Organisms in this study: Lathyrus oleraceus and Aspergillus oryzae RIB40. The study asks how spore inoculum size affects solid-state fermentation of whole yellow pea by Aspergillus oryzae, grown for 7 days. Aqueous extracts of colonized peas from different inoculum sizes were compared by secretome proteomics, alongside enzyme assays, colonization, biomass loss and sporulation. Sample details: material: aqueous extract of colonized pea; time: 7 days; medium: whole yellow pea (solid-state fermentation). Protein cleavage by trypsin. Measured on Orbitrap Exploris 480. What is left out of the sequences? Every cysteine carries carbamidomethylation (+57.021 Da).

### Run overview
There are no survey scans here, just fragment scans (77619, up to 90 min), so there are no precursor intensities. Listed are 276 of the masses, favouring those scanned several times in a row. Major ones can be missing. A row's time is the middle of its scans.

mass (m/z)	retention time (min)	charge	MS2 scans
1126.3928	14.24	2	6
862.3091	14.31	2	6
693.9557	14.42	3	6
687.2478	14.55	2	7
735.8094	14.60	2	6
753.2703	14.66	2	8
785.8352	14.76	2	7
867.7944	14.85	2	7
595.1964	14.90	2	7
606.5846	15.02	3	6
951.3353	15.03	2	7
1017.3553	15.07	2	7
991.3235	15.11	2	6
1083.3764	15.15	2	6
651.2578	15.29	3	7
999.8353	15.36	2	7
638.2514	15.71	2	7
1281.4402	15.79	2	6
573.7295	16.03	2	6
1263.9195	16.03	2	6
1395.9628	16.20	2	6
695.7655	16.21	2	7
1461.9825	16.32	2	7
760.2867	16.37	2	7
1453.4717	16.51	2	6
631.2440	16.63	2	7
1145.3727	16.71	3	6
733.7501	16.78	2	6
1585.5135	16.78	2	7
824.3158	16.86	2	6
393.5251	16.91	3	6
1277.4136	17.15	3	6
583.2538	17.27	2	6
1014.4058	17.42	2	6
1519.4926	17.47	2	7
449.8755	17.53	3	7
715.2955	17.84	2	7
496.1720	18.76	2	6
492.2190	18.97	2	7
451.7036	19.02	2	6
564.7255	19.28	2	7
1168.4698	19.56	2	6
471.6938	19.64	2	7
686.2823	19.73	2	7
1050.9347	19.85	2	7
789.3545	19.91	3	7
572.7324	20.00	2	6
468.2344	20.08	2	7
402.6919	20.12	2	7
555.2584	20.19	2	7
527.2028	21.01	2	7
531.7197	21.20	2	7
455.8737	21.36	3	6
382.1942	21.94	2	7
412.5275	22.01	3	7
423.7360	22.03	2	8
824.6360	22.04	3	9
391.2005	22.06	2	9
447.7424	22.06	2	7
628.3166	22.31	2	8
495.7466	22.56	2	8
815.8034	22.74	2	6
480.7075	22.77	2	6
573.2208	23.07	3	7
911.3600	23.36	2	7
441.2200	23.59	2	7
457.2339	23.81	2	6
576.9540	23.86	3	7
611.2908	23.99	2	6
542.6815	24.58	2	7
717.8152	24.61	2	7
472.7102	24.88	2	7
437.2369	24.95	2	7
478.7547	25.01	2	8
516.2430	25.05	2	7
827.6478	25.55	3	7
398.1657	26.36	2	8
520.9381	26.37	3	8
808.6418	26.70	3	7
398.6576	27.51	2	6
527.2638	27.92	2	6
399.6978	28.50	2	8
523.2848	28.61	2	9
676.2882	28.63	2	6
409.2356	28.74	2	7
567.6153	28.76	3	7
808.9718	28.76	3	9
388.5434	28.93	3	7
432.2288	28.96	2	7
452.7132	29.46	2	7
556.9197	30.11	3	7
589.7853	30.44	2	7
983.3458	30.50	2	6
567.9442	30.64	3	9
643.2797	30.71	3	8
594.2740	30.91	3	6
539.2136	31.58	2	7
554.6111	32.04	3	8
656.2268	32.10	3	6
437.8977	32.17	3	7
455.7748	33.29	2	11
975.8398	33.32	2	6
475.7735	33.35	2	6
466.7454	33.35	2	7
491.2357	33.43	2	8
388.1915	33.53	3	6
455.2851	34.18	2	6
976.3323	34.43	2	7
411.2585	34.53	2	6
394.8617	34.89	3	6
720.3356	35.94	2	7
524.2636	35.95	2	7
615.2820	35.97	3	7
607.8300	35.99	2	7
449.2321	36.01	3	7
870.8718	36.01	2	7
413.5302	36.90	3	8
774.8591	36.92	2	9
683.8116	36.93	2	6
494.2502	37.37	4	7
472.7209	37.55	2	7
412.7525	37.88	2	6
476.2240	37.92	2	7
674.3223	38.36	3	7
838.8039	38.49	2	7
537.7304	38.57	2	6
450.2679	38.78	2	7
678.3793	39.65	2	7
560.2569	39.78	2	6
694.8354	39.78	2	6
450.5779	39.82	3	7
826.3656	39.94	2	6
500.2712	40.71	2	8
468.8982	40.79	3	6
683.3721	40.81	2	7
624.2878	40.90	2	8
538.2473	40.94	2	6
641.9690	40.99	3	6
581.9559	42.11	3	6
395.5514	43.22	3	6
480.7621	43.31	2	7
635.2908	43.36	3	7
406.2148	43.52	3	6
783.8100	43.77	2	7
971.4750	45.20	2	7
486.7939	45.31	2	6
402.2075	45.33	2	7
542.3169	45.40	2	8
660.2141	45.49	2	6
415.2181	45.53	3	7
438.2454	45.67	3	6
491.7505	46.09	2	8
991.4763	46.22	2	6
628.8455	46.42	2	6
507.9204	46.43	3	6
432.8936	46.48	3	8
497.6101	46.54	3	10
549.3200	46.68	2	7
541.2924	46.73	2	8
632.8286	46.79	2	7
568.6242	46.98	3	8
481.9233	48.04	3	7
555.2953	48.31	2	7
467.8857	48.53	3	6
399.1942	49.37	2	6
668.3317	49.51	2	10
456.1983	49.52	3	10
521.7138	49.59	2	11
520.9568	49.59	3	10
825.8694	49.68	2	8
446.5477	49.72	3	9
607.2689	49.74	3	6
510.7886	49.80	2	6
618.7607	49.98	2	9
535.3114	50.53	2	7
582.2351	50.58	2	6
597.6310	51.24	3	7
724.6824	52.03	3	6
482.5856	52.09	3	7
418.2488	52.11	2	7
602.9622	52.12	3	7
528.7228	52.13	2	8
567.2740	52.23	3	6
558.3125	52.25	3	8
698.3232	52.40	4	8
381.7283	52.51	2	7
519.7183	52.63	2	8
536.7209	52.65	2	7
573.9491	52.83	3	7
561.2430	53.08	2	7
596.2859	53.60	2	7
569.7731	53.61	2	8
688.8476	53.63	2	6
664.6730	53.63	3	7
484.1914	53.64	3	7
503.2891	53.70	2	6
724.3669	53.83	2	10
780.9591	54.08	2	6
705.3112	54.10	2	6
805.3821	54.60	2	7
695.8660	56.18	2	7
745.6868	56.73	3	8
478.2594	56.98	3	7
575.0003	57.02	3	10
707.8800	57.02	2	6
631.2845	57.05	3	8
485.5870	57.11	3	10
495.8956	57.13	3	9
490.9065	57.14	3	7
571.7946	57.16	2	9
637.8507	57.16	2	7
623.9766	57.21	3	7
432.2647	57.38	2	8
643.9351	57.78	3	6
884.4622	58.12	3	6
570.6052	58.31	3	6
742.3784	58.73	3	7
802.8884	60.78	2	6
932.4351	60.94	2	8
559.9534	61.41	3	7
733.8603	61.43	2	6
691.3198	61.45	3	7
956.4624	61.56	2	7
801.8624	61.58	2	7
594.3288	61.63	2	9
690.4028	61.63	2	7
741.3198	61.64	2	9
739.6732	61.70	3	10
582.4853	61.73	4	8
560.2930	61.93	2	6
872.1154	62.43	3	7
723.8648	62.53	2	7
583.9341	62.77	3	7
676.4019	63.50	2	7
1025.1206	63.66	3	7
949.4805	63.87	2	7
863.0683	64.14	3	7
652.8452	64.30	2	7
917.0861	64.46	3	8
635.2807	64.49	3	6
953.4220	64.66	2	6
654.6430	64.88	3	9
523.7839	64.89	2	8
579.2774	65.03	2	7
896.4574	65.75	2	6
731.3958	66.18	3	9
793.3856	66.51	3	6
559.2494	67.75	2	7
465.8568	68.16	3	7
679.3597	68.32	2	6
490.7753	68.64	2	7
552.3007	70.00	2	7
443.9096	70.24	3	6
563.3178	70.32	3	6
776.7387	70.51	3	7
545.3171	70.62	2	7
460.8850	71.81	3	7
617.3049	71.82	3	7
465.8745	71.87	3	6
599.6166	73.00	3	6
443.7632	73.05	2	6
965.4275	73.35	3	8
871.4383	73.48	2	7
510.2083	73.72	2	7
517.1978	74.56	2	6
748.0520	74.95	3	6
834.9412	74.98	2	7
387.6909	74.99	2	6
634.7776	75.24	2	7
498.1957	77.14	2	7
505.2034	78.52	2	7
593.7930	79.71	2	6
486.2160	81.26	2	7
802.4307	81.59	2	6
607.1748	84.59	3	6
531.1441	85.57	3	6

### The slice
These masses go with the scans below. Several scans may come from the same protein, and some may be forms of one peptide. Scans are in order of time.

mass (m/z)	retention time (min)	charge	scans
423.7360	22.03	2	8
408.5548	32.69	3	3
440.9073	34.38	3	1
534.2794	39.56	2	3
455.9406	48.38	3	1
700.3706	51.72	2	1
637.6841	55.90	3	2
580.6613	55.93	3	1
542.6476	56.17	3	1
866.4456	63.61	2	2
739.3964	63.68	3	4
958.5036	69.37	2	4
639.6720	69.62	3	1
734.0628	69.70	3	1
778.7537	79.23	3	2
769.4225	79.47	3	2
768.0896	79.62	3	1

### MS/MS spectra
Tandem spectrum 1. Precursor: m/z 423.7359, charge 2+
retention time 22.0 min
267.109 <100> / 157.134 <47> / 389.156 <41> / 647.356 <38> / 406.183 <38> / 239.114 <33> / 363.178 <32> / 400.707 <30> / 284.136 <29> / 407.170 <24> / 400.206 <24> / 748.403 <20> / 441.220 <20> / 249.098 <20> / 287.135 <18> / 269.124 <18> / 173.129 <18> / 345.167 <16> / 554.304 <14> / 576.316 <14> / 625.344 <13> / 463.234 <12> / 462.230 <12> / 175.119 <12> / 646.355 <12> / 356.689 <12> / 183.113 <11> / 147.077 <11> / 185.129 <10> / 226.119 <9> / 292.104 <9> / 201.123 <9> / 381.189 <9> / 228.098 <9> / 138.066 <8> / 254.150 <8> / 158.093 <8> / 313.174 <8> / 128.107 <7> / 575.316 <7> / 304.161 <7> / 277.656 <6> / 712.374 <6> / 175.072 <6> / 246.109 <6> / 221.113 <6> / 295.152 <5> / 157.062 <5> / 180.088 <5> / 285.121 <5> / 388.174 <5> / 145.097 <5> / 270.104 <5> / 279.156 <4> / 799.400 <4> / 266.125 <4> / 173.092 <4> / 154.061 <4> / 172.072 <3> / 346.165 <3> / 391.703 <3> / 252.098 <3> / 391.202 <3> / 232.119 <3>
Top hit: VTALGTER
Match probability: 0.90
Source protein: D-xylose reductase [NAD(P)H] (AO090023000264, Q2UHY1)
What each peak is: y1-NH3 at 158.093, a2 at 173.129, y1 at 175.119, b2-H2O at 183.113, b2 at 201.123, b3-H2O at 254.150, y5-H2O^2+ at 279.156, y2-NH3 at 287.135, y2 at 304.161, y4 at 462.230, y5 at 575.316, y6 at 646.355

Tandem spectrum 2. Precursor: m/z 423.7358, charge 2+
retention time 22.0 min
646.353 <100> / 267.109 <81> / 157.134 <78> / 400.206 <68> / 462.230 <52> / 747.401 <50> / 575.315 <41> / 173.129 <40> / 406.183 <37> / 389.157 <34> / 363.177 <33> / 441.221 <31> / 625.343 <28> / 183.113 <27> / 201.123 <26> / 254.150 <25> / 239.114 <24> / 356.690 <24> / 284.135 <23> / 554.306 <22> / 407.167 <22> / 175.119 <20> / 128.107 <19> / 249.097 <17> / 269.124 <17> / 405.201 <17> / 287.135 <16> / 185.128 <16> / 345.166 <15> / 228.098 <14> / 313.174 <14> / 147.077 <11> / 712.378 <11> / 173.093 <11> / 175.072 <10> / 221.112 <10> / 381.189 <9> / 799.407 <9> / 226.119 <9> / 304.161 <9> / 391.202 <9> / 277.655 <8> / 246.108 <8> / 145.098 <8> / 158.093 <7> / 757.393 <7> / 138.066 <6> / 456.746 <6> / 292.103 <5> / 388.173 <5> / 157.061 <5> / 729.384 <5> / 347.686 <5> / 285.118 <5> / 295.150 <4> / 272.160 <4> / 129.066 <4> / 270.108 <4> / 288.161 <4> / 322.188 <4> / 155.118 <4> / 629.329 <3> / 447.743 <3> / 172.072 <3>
The same precursor as scan 1 and at about the same time. Recurring here: scan 1's b2, y1, y2, y4, y5 and y6.
Top hit: VTALGTER
Match probability: 0.99
Source protein: D-xylose reductase [NAD(P)H] (AO090023000264, Q2UHY1)
What each peak is: y1-NH3 at 158.093, a2 at 173.129, y1 at 175.119, b2-H2O at 183.113, b2 at 201.123, b3-H2O at 254.150, b3 at 272.160, y2-NH3 at 287.135, y5^2+ at 288.161, y2 at 304.161, y4 at 462.230, y5 at 575.315, y6-NH3 at 629.329, y6 at 646.353, y7-H2O at 729.384, y7 at 747.401

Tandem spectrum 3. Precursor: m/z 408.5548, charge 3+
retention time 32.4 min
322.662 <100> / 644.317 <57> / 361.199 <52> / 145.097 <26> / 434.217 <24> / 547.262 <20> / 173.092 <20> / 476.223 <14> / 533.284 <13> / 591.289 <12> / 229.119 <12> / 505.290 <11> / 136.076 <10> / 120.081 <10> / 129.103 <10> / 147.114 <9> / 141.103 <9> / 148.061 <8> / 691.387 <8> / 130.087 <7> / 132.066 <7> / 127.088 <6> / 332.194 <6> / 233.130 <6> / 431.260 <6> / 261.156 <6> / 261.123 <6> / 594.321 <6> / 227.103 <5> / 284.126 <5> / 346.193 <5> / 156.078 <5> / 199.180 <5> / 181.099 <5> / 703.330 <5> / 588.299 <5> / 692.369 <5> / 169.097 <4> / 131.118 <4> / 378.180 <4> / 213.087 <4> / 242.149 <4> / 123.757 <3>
Top hit: RYNVPYVANK
Match probability: 0.99
Source protein: D-xylose reductase [NAD(P)H] (AO090023000264, Q2UHY1)
What each peak is: y1-H2O at 129.103, y1-NH3 at 130.087, Y immonium at 136.076, y1 at 147.114, y2 at 261.156, y3 at 332.194, y6^2+ at 346.193, y4 at 431.260, b3 at 434.217, a4 at 505.290, b4 at 533.284, y5 at 594.321, y6 at 691.387

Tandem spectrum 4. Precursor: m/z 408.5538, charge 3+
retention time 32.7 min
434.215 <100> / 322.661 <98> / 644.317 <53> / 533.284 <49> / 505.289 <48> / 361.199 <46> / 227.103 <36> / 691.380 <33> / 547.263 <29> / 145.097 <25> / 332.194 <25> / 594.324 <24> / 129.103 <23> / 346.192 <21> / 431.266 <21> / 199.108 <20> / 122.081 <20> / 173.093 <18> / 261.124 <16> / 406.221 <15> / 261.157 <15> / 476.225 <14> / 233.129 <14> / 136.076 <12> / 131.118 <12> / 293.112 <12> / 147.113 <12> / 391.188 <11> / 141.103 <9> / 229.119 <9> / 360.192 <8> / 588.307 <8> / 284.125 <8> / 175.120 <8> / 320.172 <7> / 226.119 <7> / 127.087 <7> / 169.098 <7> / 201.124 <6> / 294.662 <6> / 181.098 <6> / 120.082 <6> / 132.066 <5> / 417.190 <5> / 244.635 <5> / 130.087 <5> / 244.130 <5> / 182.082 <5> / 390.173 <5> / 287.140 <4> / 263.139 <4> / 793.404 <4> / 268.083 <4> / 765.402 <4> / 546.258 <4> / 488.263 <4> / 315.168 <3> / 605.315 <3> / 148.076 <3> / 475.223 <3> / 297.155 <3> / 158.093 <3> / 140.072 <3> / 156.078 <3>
Same precursor as scan 3 and at about the same time. The peaks in common include that scan's b4, y1, y2, y3, y4, y5, y6 and y6^2+.
Top hit: RYNVPYVANK
Match probability: 0.99
Source protein: D-xylose reductase [NAD(P)H] (AO090023000264, Q2UHY1)
What each peak is: y1-H2O at 129.103, y1-NH3 at 130.087, Y immonium at 136.076, y1 at 147.113, y2-NH3 at 244.130, y2 at 261.157, y3-NH3 at 315.168, b2 at 320.172, y3 at 332.194, y6^2+ at 346.192, int VPY at 360.192, a3 at 406.221, b3-NH3 at 417.190, y4 at 431.266, b3 at 434.215, a4 at 505.289, b4 at 533.284, y5 at 594.324, y6 at 691.380, a6 at 765.402, b6 at 793.404

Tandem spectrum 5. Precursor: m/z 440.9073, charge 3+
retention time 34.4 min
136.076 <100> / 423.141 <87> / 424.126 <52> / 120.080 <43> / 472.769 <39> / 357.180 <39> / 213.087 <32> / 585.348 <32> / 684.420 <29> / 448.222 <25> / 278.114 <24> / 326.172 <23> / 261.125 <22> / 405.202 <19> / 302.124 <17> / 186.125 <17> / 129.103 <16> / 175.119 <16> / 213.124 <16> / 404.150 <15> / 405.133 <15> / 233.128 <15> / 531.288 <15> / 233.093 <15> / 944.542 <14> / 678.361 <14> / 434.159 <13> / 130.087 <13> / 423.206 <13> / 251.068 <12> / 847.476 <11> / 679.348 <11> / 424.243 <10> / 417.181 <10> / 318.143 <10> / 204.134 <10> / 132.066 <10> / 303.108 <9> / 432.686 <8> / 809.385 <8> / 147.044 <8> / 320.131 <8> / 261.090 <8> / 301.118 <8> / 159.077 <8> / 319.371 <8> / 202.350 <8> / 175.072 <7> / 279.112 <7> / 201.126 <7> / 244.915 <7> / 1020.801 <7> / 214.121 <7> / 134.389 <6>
Top hit: YNVPYVANKPR
Match probability: 0.99
Source protein: D-xylose reductase [NAD(P)H] (AO090023000264, Q2UHY1)
What each peak is: Y immonium at 136.076, y1 at 175.119, b2-NH3 at 261.090, b2 at 278.114, y7^2+ at 424.243, int YVAN at 448.222, y8^2+ at 472.769, y5 at 585.348, y6 at 684.420, y7 at 847.476, y8 at 944.542

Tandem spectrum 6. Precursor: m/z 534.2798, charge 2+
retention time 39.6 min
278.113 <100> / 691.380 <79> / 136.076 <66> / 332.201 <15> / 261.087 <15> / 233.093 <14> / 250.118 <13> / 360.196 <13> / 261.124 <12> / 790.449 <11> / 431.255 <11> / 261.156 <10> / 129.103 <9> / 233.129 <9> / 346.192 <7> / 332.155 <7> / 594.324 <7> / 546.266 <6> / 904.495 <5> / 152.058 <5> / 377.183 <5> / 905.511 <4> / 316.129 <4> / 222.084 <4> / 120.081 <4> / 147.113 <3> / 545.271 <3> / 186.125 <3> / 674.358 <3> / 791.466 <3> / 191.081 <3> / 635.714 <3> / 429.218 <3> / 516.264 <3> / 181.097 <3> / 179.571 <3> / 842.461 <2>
Relative to scan 4, this peptide measures about 156.09 Da lighter. The peaks in common include that scan's y1, y2, y4, y5, y6 and y6^2+. Moved by the same mass: scan 4's b3 to 278.113 (b2 here), b4 to 377.183 (b3 here).
Top hit: YNVPYVANK
Match probability: 0.99
Source protein: D-xylose reductase [NAD(P)H] (AO090023000264, Q2UHY1)
What each peak is: y1-H2O at 129.103, Y immonium at 136.076, y1 at 147.113, int PY-CO at 233.129, a2 at 250.118, b2-NH3 at 261.087, int PY at 261.124, y2 at 261.156, b2 at 278.113, y6^2+ at 346.192, int VPY at 360.196, b3 at 377.183, y4 at 431.255, int PYVAN at 545.271, y5 at 594.324, y6-NH3 at 674.358, y6 at 691.380, y7 at 790.449, y8 at 904.495

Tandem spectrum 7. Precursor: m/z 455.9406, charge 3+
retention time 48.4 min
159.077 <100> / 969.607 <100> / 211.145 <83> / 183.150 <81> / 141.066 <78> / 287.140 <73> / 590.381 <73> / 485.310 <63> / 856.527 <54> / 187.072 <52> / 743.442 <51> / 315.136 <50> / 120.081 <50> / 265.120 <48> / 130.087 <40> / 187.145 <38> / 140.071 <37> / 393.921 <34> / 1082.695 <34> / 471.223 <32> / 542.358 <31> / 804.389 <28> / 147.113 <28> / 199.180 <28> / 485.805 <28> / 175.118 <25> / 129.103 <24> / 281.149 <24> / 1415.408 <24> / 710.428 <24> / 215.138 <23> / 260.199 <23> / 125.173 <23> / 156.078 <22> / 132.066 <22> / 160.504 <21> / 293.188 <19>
Top hit: GEPLLITRPEIK
Match probability: 0.99
Source protein: D-xylose reductase [NAD(P)H] (AO090023000264, Q2UHY1)
What each peak is: y1-H2O at 129.103, y1-NH3 at 130.087, y1 at 147.113, a2 at 159.077, b2 at 187.072, y2 at 260.199, y10^3+ at 393.921, y8^2+ at 485.310, y10^2+ at 590.381, y6 at 743.442, y7 at 856.527, y8 at 969.607, y9 at 1082.695

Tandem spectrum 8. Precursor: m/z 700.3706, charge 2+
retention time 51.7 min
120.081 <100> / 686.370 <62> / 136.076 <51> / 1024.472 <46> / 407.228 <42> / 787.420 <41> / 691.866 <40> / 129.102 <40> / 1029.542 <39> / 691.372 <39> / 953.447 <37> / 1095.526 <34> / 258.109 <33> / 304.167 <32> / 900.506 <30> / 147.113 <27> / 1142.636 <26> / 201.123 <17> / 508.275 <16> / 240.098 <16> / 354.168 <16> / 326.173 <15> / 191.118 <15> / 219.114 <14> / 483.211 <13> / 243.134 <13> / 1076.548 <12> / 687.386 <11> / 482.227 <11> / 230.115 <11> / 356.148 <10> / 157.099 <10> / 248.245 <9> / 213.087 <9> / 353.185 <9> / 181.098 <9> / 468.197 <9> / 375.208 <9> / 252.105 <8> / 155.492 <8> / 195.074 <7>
Top hit: QEIELTPEEIAK
Match probability: 0.99
Source protein: D-xylose reductase [NAD(P)H] (AO090023000264, Q2UHY1)
What each peak is: y1-H2O at 129.102, y1 at 147.113, y2-NH3 at 201.123, a2 at 230.115, b2-H2O at 240.098, int EI at 243.134, b2 at 258.109, b3-H2O at 353.185, b3-NH3 at 354.168, int PEE at 356.148, b4-H2O at 482.227, b4-NH3 at 483.211, y6 at 686.370, precursor-H2O^2+ at 691.372, precursor-NH3^2+ at 691.866, y7 at 787.420, y8 at 900.506, y9 at 1029.542, y10 at 1142.636

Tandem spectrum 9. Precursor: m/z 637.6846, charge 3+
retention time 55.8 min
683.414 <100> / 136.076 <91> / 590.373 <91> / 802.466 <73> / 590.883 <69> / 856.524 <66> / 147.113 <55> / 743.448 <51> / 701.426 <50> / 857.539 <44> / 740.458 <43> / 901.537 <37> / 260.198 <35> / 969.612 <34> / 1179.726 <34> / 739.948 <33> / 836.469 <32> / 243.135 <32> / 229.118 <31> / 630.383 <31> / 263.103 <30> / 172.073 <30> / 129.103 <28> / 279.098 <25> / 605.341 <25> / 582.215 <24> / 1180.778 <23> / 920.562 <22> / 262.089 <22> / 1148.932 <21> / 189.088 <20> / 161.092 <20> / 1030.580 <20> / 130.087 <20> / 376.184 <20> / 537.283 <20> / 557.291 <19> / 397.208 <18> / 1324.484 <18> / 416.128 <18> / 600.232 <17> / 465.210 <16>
Compared with scan 7, the neutral mass is about 545.23 Da heavier. The peaks in common include that scan's y1, y2, y6, y7, y8 and y10^2+.
Top hit: GNNM[Oxidation]IGEPLLITRPEIK
Match probability: 0.99
Source protein: D-xylose reductase [NAD(P)H] (AO090023000264, Q2UHY1)
What each peak is: y1-H2O at 129.103, y1-NH3 at 130.087, y1 at 147.113, b2 at 172.073, y2 at 260.198, int IGEP at 397.208, b4-NH3 at 416.128, y10^2+ at 590.373, y12^2+ at 683.414, y13^2+ at 739.948, y6 at 743.448, y7 at 856.524, y8 at 969.612, y10 at 1179.726

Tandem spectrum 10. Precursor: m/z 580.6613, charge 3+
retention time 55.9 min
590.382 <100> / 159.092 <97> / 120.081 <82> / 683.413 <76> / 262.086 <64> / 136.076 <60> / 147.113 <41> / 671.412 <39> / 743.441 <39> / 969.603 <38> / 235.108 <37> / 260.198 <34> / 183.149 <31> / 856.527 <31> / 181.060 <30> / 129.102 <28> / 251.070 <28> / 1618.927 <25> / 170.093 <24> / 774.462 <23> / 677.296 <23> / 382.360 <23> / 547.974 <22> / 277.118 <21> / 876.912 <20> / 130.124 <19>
Compared with scan 9, this peptide measures about 171.07 Da lighter. The peaks in common include that scan's y1, y2, y6, y7, y8, y10^2+ and y12^2+.
Top hit: NM[Oxidation]IGEPLLITRPEIK
Match probability: 0.99
Source protein: D-xylose reductase [NAD(P)H] (AO090023000264, Q2UHY1)
What each peak is: y1-H2O at 129.102, y1 at 147.113, y2 at 260.198, b2 at 262.086, y10^2+ at 590.382, y12^2+ at 683.413, y6 at 743.441, y7 at 856.527, y8 at 969.603

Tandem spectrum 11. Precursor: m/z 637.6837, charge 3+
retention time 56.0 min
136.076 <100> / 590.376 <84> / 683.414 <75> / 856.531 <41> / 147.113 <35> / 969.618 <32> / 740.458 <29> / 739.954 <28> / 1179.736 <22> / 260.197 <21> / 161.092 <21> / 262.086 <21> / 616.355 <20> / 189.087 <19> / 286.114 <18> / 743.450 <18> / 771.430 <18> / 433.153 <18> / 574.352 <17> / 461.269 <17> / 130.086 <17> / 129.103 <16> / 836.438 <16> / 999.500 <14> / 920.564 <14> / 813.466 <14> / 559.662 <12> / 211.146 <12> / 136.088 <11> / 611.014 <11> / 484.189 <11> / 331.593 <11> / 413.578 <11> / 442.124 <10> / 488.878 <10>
The same precursor as scan 9 and at about the same time. Shared peaks include that scan's y2, y6, y7, y8, y10, y10^2+, y12^2+ and y13^2+.
Top hit: GNNM[Oxidation]IGEPLLITRPEIK
Match probability: 0.99
Source protein: D-xylose reductase [NAD(P)H] (AO090023000264, Q2UHY1)
What each peak is: y1-H2O at 129.103, y1-NH3 at 130.086, y1 at 147.113, int PL at 211.146, y2 at 260.197, int NM[Oxidation] at 262.086, b3 at 286.114, b4 at 433.153, y10^2+ at 590.376, precursor-CH4SO^3+ at 616.355, y12^2+ at 683.414, y13^2+ at 739.954, y13^2+ isotope at 740.458, y6 at 743.450, y14^2+ at 813.466, y7 at 856.531, y8 at 969.618, y10 at 1179.736

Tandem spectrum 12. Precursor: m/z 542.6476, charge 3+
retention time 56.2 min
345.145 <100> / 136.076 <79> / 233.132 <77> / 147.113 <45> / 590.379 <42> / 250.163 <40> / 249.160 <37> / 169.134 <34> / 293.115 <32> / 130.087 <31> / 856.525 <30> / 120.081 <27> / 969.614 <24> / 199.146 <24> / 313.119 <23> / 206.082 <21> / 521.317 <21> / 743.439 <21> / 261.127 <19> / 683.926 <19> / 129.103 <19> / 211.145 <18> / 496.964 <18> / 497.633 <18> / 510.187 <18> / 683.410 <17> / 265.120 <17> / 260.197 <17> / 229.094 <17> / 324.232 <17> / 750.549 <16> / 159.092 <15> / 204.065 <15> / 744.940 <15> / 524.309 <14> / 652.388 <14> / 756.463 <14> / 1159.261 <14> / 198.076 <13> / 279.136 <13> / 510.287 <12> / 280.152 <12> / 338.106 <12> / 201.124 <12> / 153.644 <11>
Compared with scan 10, the neutral mass is about 114.04 Da lighter. Shared peaks include scan 10's y1, y2, y6, y7, y8, y10^2+ and y12^2+.
Top hit: M[Oxidation]IGEPLLITRPEIK
Match probability: 0.99
Source protein: D-xylose reductase [NAD(P)H] (AO090023000264, Q2UHY1)
What each peak is: y1-H2O at 129.103, y1-NH3 at 130.087, y1 at 147.113, a2 at 233.132, y2 at 260.197, b2 at 261.127, precursor-CH4SO^3+ at 521.317, y10^2+ at 590.379, y12^2+ at 683.410, y6 at 743.439, y7 at 856.525, y8 at 969.614

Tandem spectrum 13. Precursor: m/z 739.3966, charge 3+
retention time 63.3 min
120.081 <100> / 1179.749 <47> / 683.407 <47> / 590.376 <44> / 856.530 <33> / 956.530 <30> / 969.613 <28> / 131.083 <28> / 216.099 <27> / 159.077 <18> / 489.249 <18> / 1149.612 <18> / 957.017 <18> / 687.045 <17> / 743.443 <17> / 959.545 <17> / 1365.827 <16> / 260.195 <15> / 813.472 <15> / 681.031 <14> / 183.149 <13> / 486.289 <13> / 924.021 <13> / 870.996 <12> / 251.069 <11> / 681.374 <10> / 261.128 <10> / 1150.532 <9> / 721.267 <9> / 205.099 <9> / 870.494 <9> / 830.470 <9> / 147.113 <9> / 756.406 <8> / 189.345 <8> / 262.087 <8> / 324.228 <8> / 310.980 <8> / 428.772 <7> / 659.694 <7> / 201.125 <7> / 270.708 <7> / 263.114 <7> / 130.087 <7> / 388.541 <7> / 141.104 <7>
Against scan 9, this peptide measures about 305.14 Da heavier. Shared peaks include that scan's y1, y2, y6, y7, y8, y10, y10^2+ and y12^2+.
Top hit: SAFGNNM[Oxidation]IGEPLLITRPEIK
Match probability: 0.99
Source protein: D-xylose reductase [NAD(P)H] (AO090023000264, Q2UHY1)
What each peak is: F immonium at 120.081, y1-NH3 at 130.087, a2 at 131.083, y1 at 147.113, b2 at 159.077, int FG at 205.099, y2 at 260.195, int M[Oxidation]I at 261.128, int NM[Oxidation] at 262.087, int PLL at 324.228, y7^2+ at 428.772, y4 at 486.289, y10^2+ at 590.376, y12^2+ at 683.407, b7-NH3 at 721.267, y6 at 743.443, y14^2+ at 813.472, y7 at 856.530, y15^2+ at 870.494, y15^2+ isotope at 870.996, y8 at 969.613, y10 at 1179.749, y12 at 1365.827

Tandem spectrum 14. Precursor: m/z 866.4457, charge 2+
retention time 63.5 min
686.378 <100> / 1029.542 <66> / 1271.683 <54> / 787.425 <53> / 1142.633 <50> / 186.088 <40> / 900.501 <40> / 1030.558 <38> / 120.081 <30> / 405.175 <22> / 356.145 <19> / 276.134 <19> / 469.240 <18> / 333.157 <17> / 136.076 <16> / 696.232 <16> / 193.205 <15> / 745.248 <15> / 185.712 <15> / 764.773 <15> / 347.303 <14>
Compared with scan 8, the neutral mass is about 332.15 Da heavier. The peaks in common include that scan's y6, y7, y8, y9 and y10.
Top hit: ANFQEIELTPEEIAK
Match probability: 0.99
Source protein: D-xylose reductase [NAD(P)H] (AO090023000264, Q2UHY1)
What each peak is: F immonium at 120.081, b2 at 186.088, int FQ at 276.134, b3 at 333.157, int PEE at 356.145, int FQE at 405.175, y6 at 686.378, y7 at 787.425, y8 at 900.501, y9 at 1029.542, y10 at 1142.633, y11 at 1271.683

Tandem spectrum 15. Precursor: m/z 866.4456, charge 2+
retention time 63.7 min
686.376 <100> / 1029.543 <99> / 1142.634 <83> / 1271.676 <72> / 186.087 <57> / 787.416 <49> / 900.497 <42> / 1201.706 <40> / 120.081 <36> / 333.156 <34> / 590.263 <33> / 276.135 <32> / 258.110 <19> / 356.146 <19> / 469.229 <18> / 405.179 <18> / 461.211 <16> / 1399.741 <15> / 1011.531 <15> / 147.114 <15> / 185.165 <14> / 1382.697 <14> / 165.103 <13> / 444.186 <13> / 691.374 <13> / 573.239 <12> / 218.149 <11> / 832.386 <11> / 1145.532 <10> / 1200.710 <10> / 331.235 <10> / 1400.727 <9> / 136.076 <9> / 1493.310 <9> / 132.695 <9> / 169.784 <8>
Same precursor as scan 14 and at about the same time. Shared peaks include scan 14's b2, b3, y6, y7, y8, y9, y10 and y11.
Top hit: ANFQEIELTPEEIAK
Match probability: 0.99
Source protein: D-xylose reductase [NAD(P)H] (AO090023000264, Q2UHY1)
What each peak is: F immonium at 120.081, y1 at 147.114, b2 at 186.087, y2 at 218.149, int QE at 258.110, int FQ at 276.135, y3 at 331.235, b3 at 333.156, int PEE at 356.146, int FQE at 405.179, b4-NH3 at 444.186, b4 at 461.211, int PEEI at 469.229, b5-NH3 at 573.239, b5 at 590.263, y6 at 686.376, y12-H2O^2+ at 691.374, y7 at 787.416, b7 at 832.386, y8 at 900.497, y9-H2O at 1011.531, y9 at 1029.543, y10 at 1142.634, y11 at 1271.676, y12-NH3 at 1382.697, y12 at 1399.741

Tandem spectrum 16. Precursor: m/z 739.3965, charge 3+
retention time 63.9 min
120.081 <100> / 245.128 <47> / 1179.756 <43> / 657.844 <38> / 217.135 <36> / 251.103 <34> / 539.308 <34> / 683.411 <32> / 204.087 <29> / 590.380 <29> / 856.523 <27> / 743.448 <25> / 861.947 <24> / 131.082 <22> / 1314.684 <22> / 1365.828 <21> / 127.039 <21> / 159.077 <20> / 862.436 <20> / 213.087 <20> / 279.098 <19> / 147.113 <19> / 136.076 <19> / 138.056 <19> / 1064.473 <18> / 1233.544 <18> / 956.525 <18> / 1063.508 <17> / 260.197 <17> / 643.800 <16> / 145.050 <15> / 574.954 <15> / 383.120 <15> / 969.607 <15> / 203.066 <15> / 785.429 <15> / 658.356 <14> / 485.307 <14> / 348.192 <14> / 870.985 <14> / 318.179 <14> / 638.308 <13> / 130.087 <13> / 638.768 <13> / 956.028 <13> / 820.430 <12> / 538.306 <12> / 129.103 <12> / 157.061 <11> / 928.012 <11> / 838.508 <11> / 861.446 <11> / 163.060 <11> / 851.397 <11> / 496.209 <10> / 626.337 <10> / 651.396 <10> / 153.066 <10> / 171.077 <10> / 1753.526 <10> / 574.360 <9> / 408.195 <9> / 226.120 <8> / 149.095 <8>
Same precursor as scan 13. Recurring here: scan 13's y2, y6, y7, y8, y10, y10^2+, y12 and y12^2+.
Top hit: SAFGNNM[Oxidation]IGEPLLITRPEIK
Match probability: 0.90
Source protein: D-xylose reductase [NAD(P)H] (AO090023000264, Q2UHY1)
What each peak is: F immonium at 120.081, y1-H2O at 129.103, y1-NH3 at 130.087, a2 at 131.082, y1 at 147.113, b2 at 159.077, y2 at 260.197, y8^2+ at 485.307, y10^2+ at 590.380, y12^2+ at 683.411, y6 at 743.448, y7-H2O at 838.508, y7 at 856.523, y17^2+ at 956.028, y17^2+ isotope at 956.525, y8 at 969.607, y10 at 1179.756, y12 at 1365.828

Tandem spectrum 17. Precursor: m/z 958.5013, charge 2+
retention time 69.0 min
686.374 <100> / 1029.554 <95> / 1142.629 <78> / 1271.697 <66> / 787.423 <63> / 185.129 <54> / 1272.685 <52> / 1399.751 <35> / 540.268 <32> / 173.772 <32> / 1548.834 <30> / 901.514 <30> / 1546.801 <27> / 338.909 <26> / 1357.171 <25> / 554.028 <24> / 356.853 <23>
Against scan 14, the neutral mass is about 184.11 Da heavier. Shared peaks include scan 14's y6, y7, y9, y10 and y11.
Top hit: IAANFQEIELTPEEIAK
Match probability: 0.99
Source protein: D-xylose reductase [NAD(P)H] (AO090023000264, Q2UHY1)
What each peak is: b2 at 185.129, int PEEIA at 540.268, y6 at 686.374, y7 at 787.423, y9 at 1029.554, y10 at 1142.629, y11 at 1271.697, y12 at 1399.751, y13 at 1546.801

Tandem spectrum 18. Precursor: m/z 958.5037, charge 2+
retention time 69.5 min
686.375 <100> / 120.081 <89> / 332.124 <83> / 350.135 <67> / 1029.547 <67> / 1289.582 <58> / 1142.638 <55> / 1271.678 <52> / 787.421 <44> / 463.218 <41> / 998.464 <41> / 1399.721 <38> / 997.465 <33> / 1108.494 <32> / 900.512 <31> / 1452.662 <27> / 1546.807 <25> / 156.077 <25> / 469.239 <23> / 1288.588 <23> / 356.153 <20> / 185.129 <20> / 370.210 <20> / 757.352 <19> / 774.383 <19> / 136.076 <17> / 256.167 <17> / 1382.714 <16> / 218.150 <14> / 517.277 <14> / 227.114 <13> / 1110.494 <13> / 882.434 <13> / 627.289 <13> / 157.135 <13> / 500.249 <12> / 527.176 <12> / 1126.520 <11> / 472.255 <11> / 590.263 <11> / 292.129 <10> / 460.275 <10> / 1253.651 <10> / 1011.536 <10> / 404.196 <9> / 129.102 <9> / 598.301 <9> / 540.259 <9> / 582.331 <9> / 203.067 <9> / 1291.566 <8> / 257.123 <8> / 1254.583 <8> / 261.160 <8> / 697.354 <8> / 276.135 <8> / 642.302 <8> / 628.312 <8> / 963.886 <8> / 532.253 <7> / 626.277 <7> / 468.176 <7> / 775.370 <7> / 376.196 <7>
The same precursor as scan 17 and at about the same time. Recurring here: that scan's b2, y6, y7, y9, y10, y11, y12 and y13.
Top hit: IAANFQEIELTPEEIAK
Match probability: 0.99
Source protein: D-xylose reductase [NAD(P)H] (AO090023000264, Q2UHY1)
What each peak is: F immonium at 120.081, y1-H2O at 129.102, a2 at 157.135, b2 at 185.129, y2 at 218.150, b3 at 256.167, int AAN at 257.123, int FQ at 276.135, b4 at 370.210, int AANF at 404.196, y4 at 460.275, b5-NH3 at 500.249, b5 at 517.277, b6-NH3 at 628.312, y6 at 686.375, b7-NH3 at 757.352, b7 at 774.383, y7 at 787.421, y8 at 900.512, y9-H2O at 1011.536, y9 at 1029.547, y10 at 1142.638, y11-H2O at 1253.651, y11 at 1271.678, y12-NH3 at 1382.714, y12 at 1399.721, y13 at 1546.807

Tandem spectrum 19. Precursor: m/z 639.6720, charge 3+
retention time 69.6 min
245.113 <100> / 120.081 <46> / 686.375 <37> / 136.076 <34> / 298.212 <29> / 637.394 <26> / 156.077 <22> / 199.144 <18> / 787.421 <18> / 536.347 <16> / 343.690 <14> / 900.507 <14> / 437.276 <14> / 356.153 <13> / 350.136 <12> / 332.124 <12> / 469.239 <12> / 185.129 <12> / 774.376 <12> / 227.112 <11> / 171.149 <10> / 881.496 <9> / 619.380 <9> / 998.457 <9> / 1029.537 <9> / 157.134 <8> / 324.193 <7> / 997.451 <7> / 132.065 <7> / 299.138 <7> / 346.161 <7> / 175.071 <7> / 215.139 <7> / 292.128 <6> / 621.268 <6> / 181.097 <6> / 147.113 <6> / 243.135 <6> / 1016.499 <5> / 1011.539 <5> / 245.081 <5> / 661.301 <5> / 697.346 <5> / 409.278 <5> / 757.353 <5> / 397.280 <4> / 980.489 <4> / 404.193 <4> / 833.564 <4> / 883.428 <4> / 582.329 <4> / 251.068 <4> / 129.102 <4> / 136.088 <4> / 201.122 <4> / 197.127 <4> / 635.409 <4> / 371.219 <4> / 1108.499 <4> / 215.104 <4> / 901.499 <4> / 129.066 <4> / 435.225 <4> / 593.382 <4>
Top hit: IAANFQEIELTPEEIAK as its M+1 isotope
Match probability: 0.90
Source protein: D-xylose reductase [NAD(P)H] (AO090023000264, Q2UHY1)
What each peak is: F immonium at 120.081, y1-H2O at 129.102, y1 at 147.113, a2 at 157.134, b2 at 185.129, y2-NH3 at 201.122, y6^2+ at 343.690, int AANF at 404.193, y6 at 686.375, b7-NH3 at 757.353, b7 at 774.376, y7 at 787.421, y8 at 900.507, y9-H2O at 1011.539, b9 at 1016.499, y9 at 1029.537

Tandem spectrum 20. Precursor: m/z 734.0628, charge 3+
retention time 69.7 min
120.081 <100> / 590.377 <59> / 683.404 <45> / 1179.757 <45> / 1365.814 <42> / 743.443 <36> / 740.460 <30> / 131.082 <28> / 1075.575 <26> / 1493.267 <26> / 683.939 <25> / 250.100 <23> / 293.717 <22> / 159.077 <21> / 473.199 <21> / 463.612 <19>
Compared with scan 16, the neutral mass is about 16.00 Da lighter. The peaks in common include that scan's b2, y6, y10, y10^2+, y12 and y12^2+.
Top hit: SAFGNNMIGEPLLITRPEIK
Match probability: 0.60
Source protein: D-xylose reductase [NAD(P)H] (AO090023000264, Q2UHY1), if the peptide is right
What each peak is: F immonium at 120.081, a2 at 131.082, b2 at 159.077, y10^2+ at 590.377, y12^2+ at 683.404, y6 at 743.443, y10 at 1179.757, y12 at 1365.814

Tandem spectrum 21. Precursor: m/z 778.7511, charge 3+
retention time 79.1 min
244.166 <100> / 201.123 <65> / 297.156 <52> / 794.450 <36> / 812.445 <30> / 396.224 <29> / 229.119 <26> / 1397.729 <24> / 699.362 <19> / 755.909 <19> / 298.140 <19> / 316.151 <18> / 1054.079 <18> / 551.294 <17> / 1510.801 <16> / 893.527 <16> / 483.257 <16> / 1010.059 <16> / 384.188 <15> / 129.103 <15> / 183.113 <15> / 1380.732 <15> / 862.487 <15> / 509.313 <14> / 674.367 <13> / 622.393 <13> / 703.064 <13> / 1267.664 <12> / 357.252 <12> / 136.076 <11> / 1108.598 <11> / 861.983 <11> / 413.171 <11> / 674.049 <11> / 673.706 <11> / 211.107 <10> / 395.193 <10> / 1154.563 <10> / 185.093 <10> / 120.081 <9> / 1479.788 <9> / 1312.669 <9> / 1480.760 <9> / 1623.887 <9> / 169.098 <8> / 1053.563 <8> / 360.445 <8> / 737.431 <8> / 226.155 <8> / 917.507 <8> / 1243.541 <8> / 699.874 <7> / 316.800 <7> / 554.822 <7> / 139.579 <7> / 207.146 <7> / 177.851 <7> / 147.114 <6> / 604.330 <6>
Top hit: EVSPAQVILAW[Dioxidation]SQVGGHSVIPK
Match probability: 0.85
Source protein: D-xylose reductase [NAD(P)H] (AO090023000264, Q2UHY1)
What each peak is: y1-H2O at 129.103, y1 at 147.114, int PA at 169.098, int SP at 185.093, a2 at 201.123, b2-H2O at 211.107, y2-H2O at 226.155, b2 at 229.119, y2 at 244.166, int PAQ at 297.156, b3-H2O at 298.140, b3 at 316.151, y3 at 357.252, int SPAQ at 384.188, b4-H2O at 395.193, int PAQV at 396.224, int PAQVI at 509.313, int PAQVIL at 622.393, y19^3+ at 673.706, y13^2+ at 699.362, y7 at 737.431, y14^2+ at 755.909, y8 at 794.450, y15^2+ at 812.445, y16^2+ at 861.983, y16^2+ isotope at 862.487, y9 at 893.527, y17-NH3^2+ at 917.507, y19^2+ at 1010.059, y20^2+ at 1053.563, y11 at 1108.598, y13 at 1397.729, y14 at 1510.801, y15 at 1623.887

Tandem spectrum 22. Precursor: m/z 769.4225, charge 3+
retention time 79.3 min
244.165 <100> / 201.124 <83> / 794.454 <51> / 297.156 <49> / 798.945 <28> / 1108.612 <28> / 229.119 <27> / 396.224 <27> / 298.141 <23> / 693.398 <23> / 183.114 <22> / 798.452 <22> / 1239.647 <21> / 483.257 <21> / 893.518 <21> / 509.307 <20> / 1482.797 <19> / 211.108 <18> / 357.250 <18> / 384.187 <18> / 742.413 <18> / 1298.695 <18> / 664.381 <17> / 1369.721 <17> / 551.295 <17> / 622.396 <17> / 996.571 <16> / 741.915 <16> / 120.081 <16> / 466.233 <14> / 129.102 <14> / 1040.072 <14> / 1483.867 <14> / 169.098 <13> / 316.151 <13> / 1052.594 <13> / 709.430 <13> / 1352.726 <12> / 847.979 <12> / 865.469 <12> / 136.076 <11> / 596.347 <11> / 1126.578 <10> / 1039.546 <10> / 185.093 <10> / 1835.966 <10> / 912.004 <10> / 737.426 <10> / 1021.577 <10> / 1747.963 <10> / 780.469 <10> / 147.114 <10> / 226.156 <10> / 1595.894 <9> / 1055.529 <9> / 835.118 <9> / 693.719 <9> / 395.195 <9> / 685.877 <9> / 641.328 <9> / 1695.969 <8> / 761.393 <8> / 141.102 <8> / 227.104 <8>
Against scan 21, the neutral mass is about 27.99 Da lighter. Shared peaks include scan 21's b3, y1, y2, y3, y7, y8, y9 and y11. Moved by the same mass, divided by the ion's charge: that scan's y13 to 1369.721, y14 to 1482.797, y14^2+ to 741.915, y15 to 1595.894, y15^2+ to 798.452.
Top hit: EVSPAQVILAW[Trp->Kynurenin]SQVGGHSVIPK
Match probability: 0.90
Source protein: D-xylose reductase [NAD(P)H] (AO090023000264, Q2UHY1)
What each peak is: y1-H2O at 129.102, int PA-CO at 141.102, y1 at 147.114, int PA at 169.098, int SP at 185.093, a2 at 201.124, b2-H2O at 211.108, y2-H2O at 226.156, b2 at 229.119, y2 at 244.165, int PAQ at 297.156, b3-H2O at 298.141, b3 at 316.151, y3 at 357.250, int SPAQ at 384.187, b4-H2O at 395.195, int PAQV at 396.224, b5-H2O at 466.233, int PAQVI at 509.307, int PAQVIL at 622.396, y12-NH3^2+ at 641.328, y7 at 737.426, y14^2+ at 741.915, y14^2+ isotope at 742.413, y8 at 794.454, y15^2+ at 798.452, y16^2+ at 847.979, y9 at 893.518, y17^2+ at 912.004, y10 at 1021.577, y11 at 1108.612, y12 at 1298.695, y13 at 1369.721, y14 at 1482.797, y15 at 1595.894

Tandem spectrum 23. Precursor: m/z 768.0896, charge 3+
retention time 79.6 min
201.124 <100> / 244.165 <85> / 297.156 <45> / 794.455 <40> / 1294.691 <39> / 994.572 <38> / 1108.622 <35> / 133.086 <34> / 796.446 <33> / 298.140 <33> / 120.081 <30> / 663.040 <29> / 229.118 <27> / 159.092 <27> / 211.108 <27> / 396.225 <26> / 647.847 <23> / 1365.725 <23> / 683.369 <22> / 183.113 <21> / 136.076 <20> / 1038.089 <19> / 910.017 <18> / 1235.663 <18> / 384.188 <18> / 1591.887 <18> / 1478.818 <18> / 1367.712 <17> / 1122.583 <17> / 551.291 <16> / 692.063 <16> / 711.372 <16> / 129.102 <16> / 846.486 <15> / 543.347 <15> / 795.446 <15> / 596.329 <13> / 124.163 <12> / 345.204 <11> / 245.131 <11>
Relative to scan 22, this peptide measures about 4.00 Da lighter. The peaks in common include scan 22's b2, y2, y8 and y11. Moved by the same mass, divided by the ion's charge: that scan's y12 to 1294.691, y13 to 1365.725, y14 to 1478.818, y15 to 1591.887, y15^2+ to 796.446.
Top hit: EVSPAQVILAWSQVGGHSVIPK
Match probability: 0.90
Source protein: D-xylose reductase [NAD(P)H] (AO090023000264, Q2UHY1)
What each peak is: y1-H2O at 129.102, W immonium at 159.092, a2 at 201.124, b2-H2O at 211.108, b2 at 229.118, y2 at 244.165, int PAQ at 297.156, b3-H2O at 298.140, int SPAQ at 384.188, int PAQV at 396.225, y5 at 543.347, y12^2+ at 647.847, y19^3+ at 663.040, y13^2+ at 683.369, b7 at 711.372, y8 at 794.455, y15^2+ at 796.446, y17^2+ at 910.017, y11 at 1108.622, y12 at 1294.691, y13 at 1365.725, y14 at 1478.818, y15 at 1591.887

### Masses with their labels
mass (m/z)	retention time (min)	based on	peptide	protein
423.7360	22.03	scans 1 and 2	VTALGTER	D-xylose reductase [NAD(P)H] (Q2UHY1)
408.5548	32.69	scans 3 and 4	RYNVPYVANK	D-xylose reductase [NAD(P)H] (Q2UHY1)
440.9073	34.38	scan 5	YNVPYVANKPR	D-xylose reductase [NAD(P)H] (Q2UHY1)
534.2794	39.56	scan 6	YNVPYVANK	D-xylose reductase [NAD(P)H] (Q2UHY1)
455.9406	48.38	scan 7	GEPLLITRPEIK	D-xylose reductase [NAD(P)H] (Q2UHY1)
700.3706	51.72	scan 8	QEIELTPEEIAK	D-xylose reductase [NAD(P)H] (Q2UHY1)
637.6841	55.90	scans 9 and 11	GNNM[Oxidation]IGEPLLITRPEIK	D-xylose reductase [NAD(P)H] (Q2UHY1)
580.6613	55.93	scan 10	NM[Oxidation]IGEPLLITRPEIK	D-xylose reductase [NAD(P)H] (Q2UHY1)
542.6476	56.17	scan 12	M[Oxidation]IGEPLLITRPEIK	D-xylose reductase [NAD(P)H] (Q2UHY1)
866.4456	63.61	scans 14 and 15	ANFQEIELTPEEIAK	D-xylose reductase [NAD(P)H] (Q2UHY1)
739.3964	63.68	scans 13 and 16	SAFGNNM[Oxidation]IGEPLLITRPEIK	D-xylose reductase [NAD(P)H] (Q2UHY1)
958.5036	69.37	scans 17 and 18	IAANFQEIELTPEEIAK	D-xylose reductase [NAD(P)H] (Q2UHY1)
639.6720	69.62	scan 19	IAANFQEIELTPEEIAK as its M+1 isotope	D-xylose reductase [NAD(P)H] (Q2UHY1)
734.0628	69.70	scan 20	SAFGNNMIGEPLLITRPEIK (uncertain)	D-xylose reductase [NAD(P)H] (Q2UHY1), if the peptide is right
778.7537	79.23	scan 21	EVSPAQVILAW[Dioxidation]SQVGGHSVIPK	D-xylose reductase [NAD(P)H] (Q2UHY1)
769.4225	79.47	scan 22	EVSPAQVILAW[Trp->Kynurenin]SQVGGHSVIPK	D-xylose reductase [NAD(P)H] (Q2UHY1)
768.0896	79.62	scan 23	EVSPAQVILAWSQVGGHSVIPK	D-xylose reductase [NAD(P)H] (Q2UHY1)

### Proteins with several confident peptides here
- Scans 1, 2, 3, 4, 5, 6, 7, 8, 9, 10, 11, 12, 13, 14, 15, 16, 17, 18, 19, 21, 22 and 23: 13 peptides of D-xylose reductase [NAD(P)H] (AO090023000264, Q2UHY1). These scans cover residues 216-235, 248-269 and 276-312 of its 332 residues. Scan 20 may belong here too.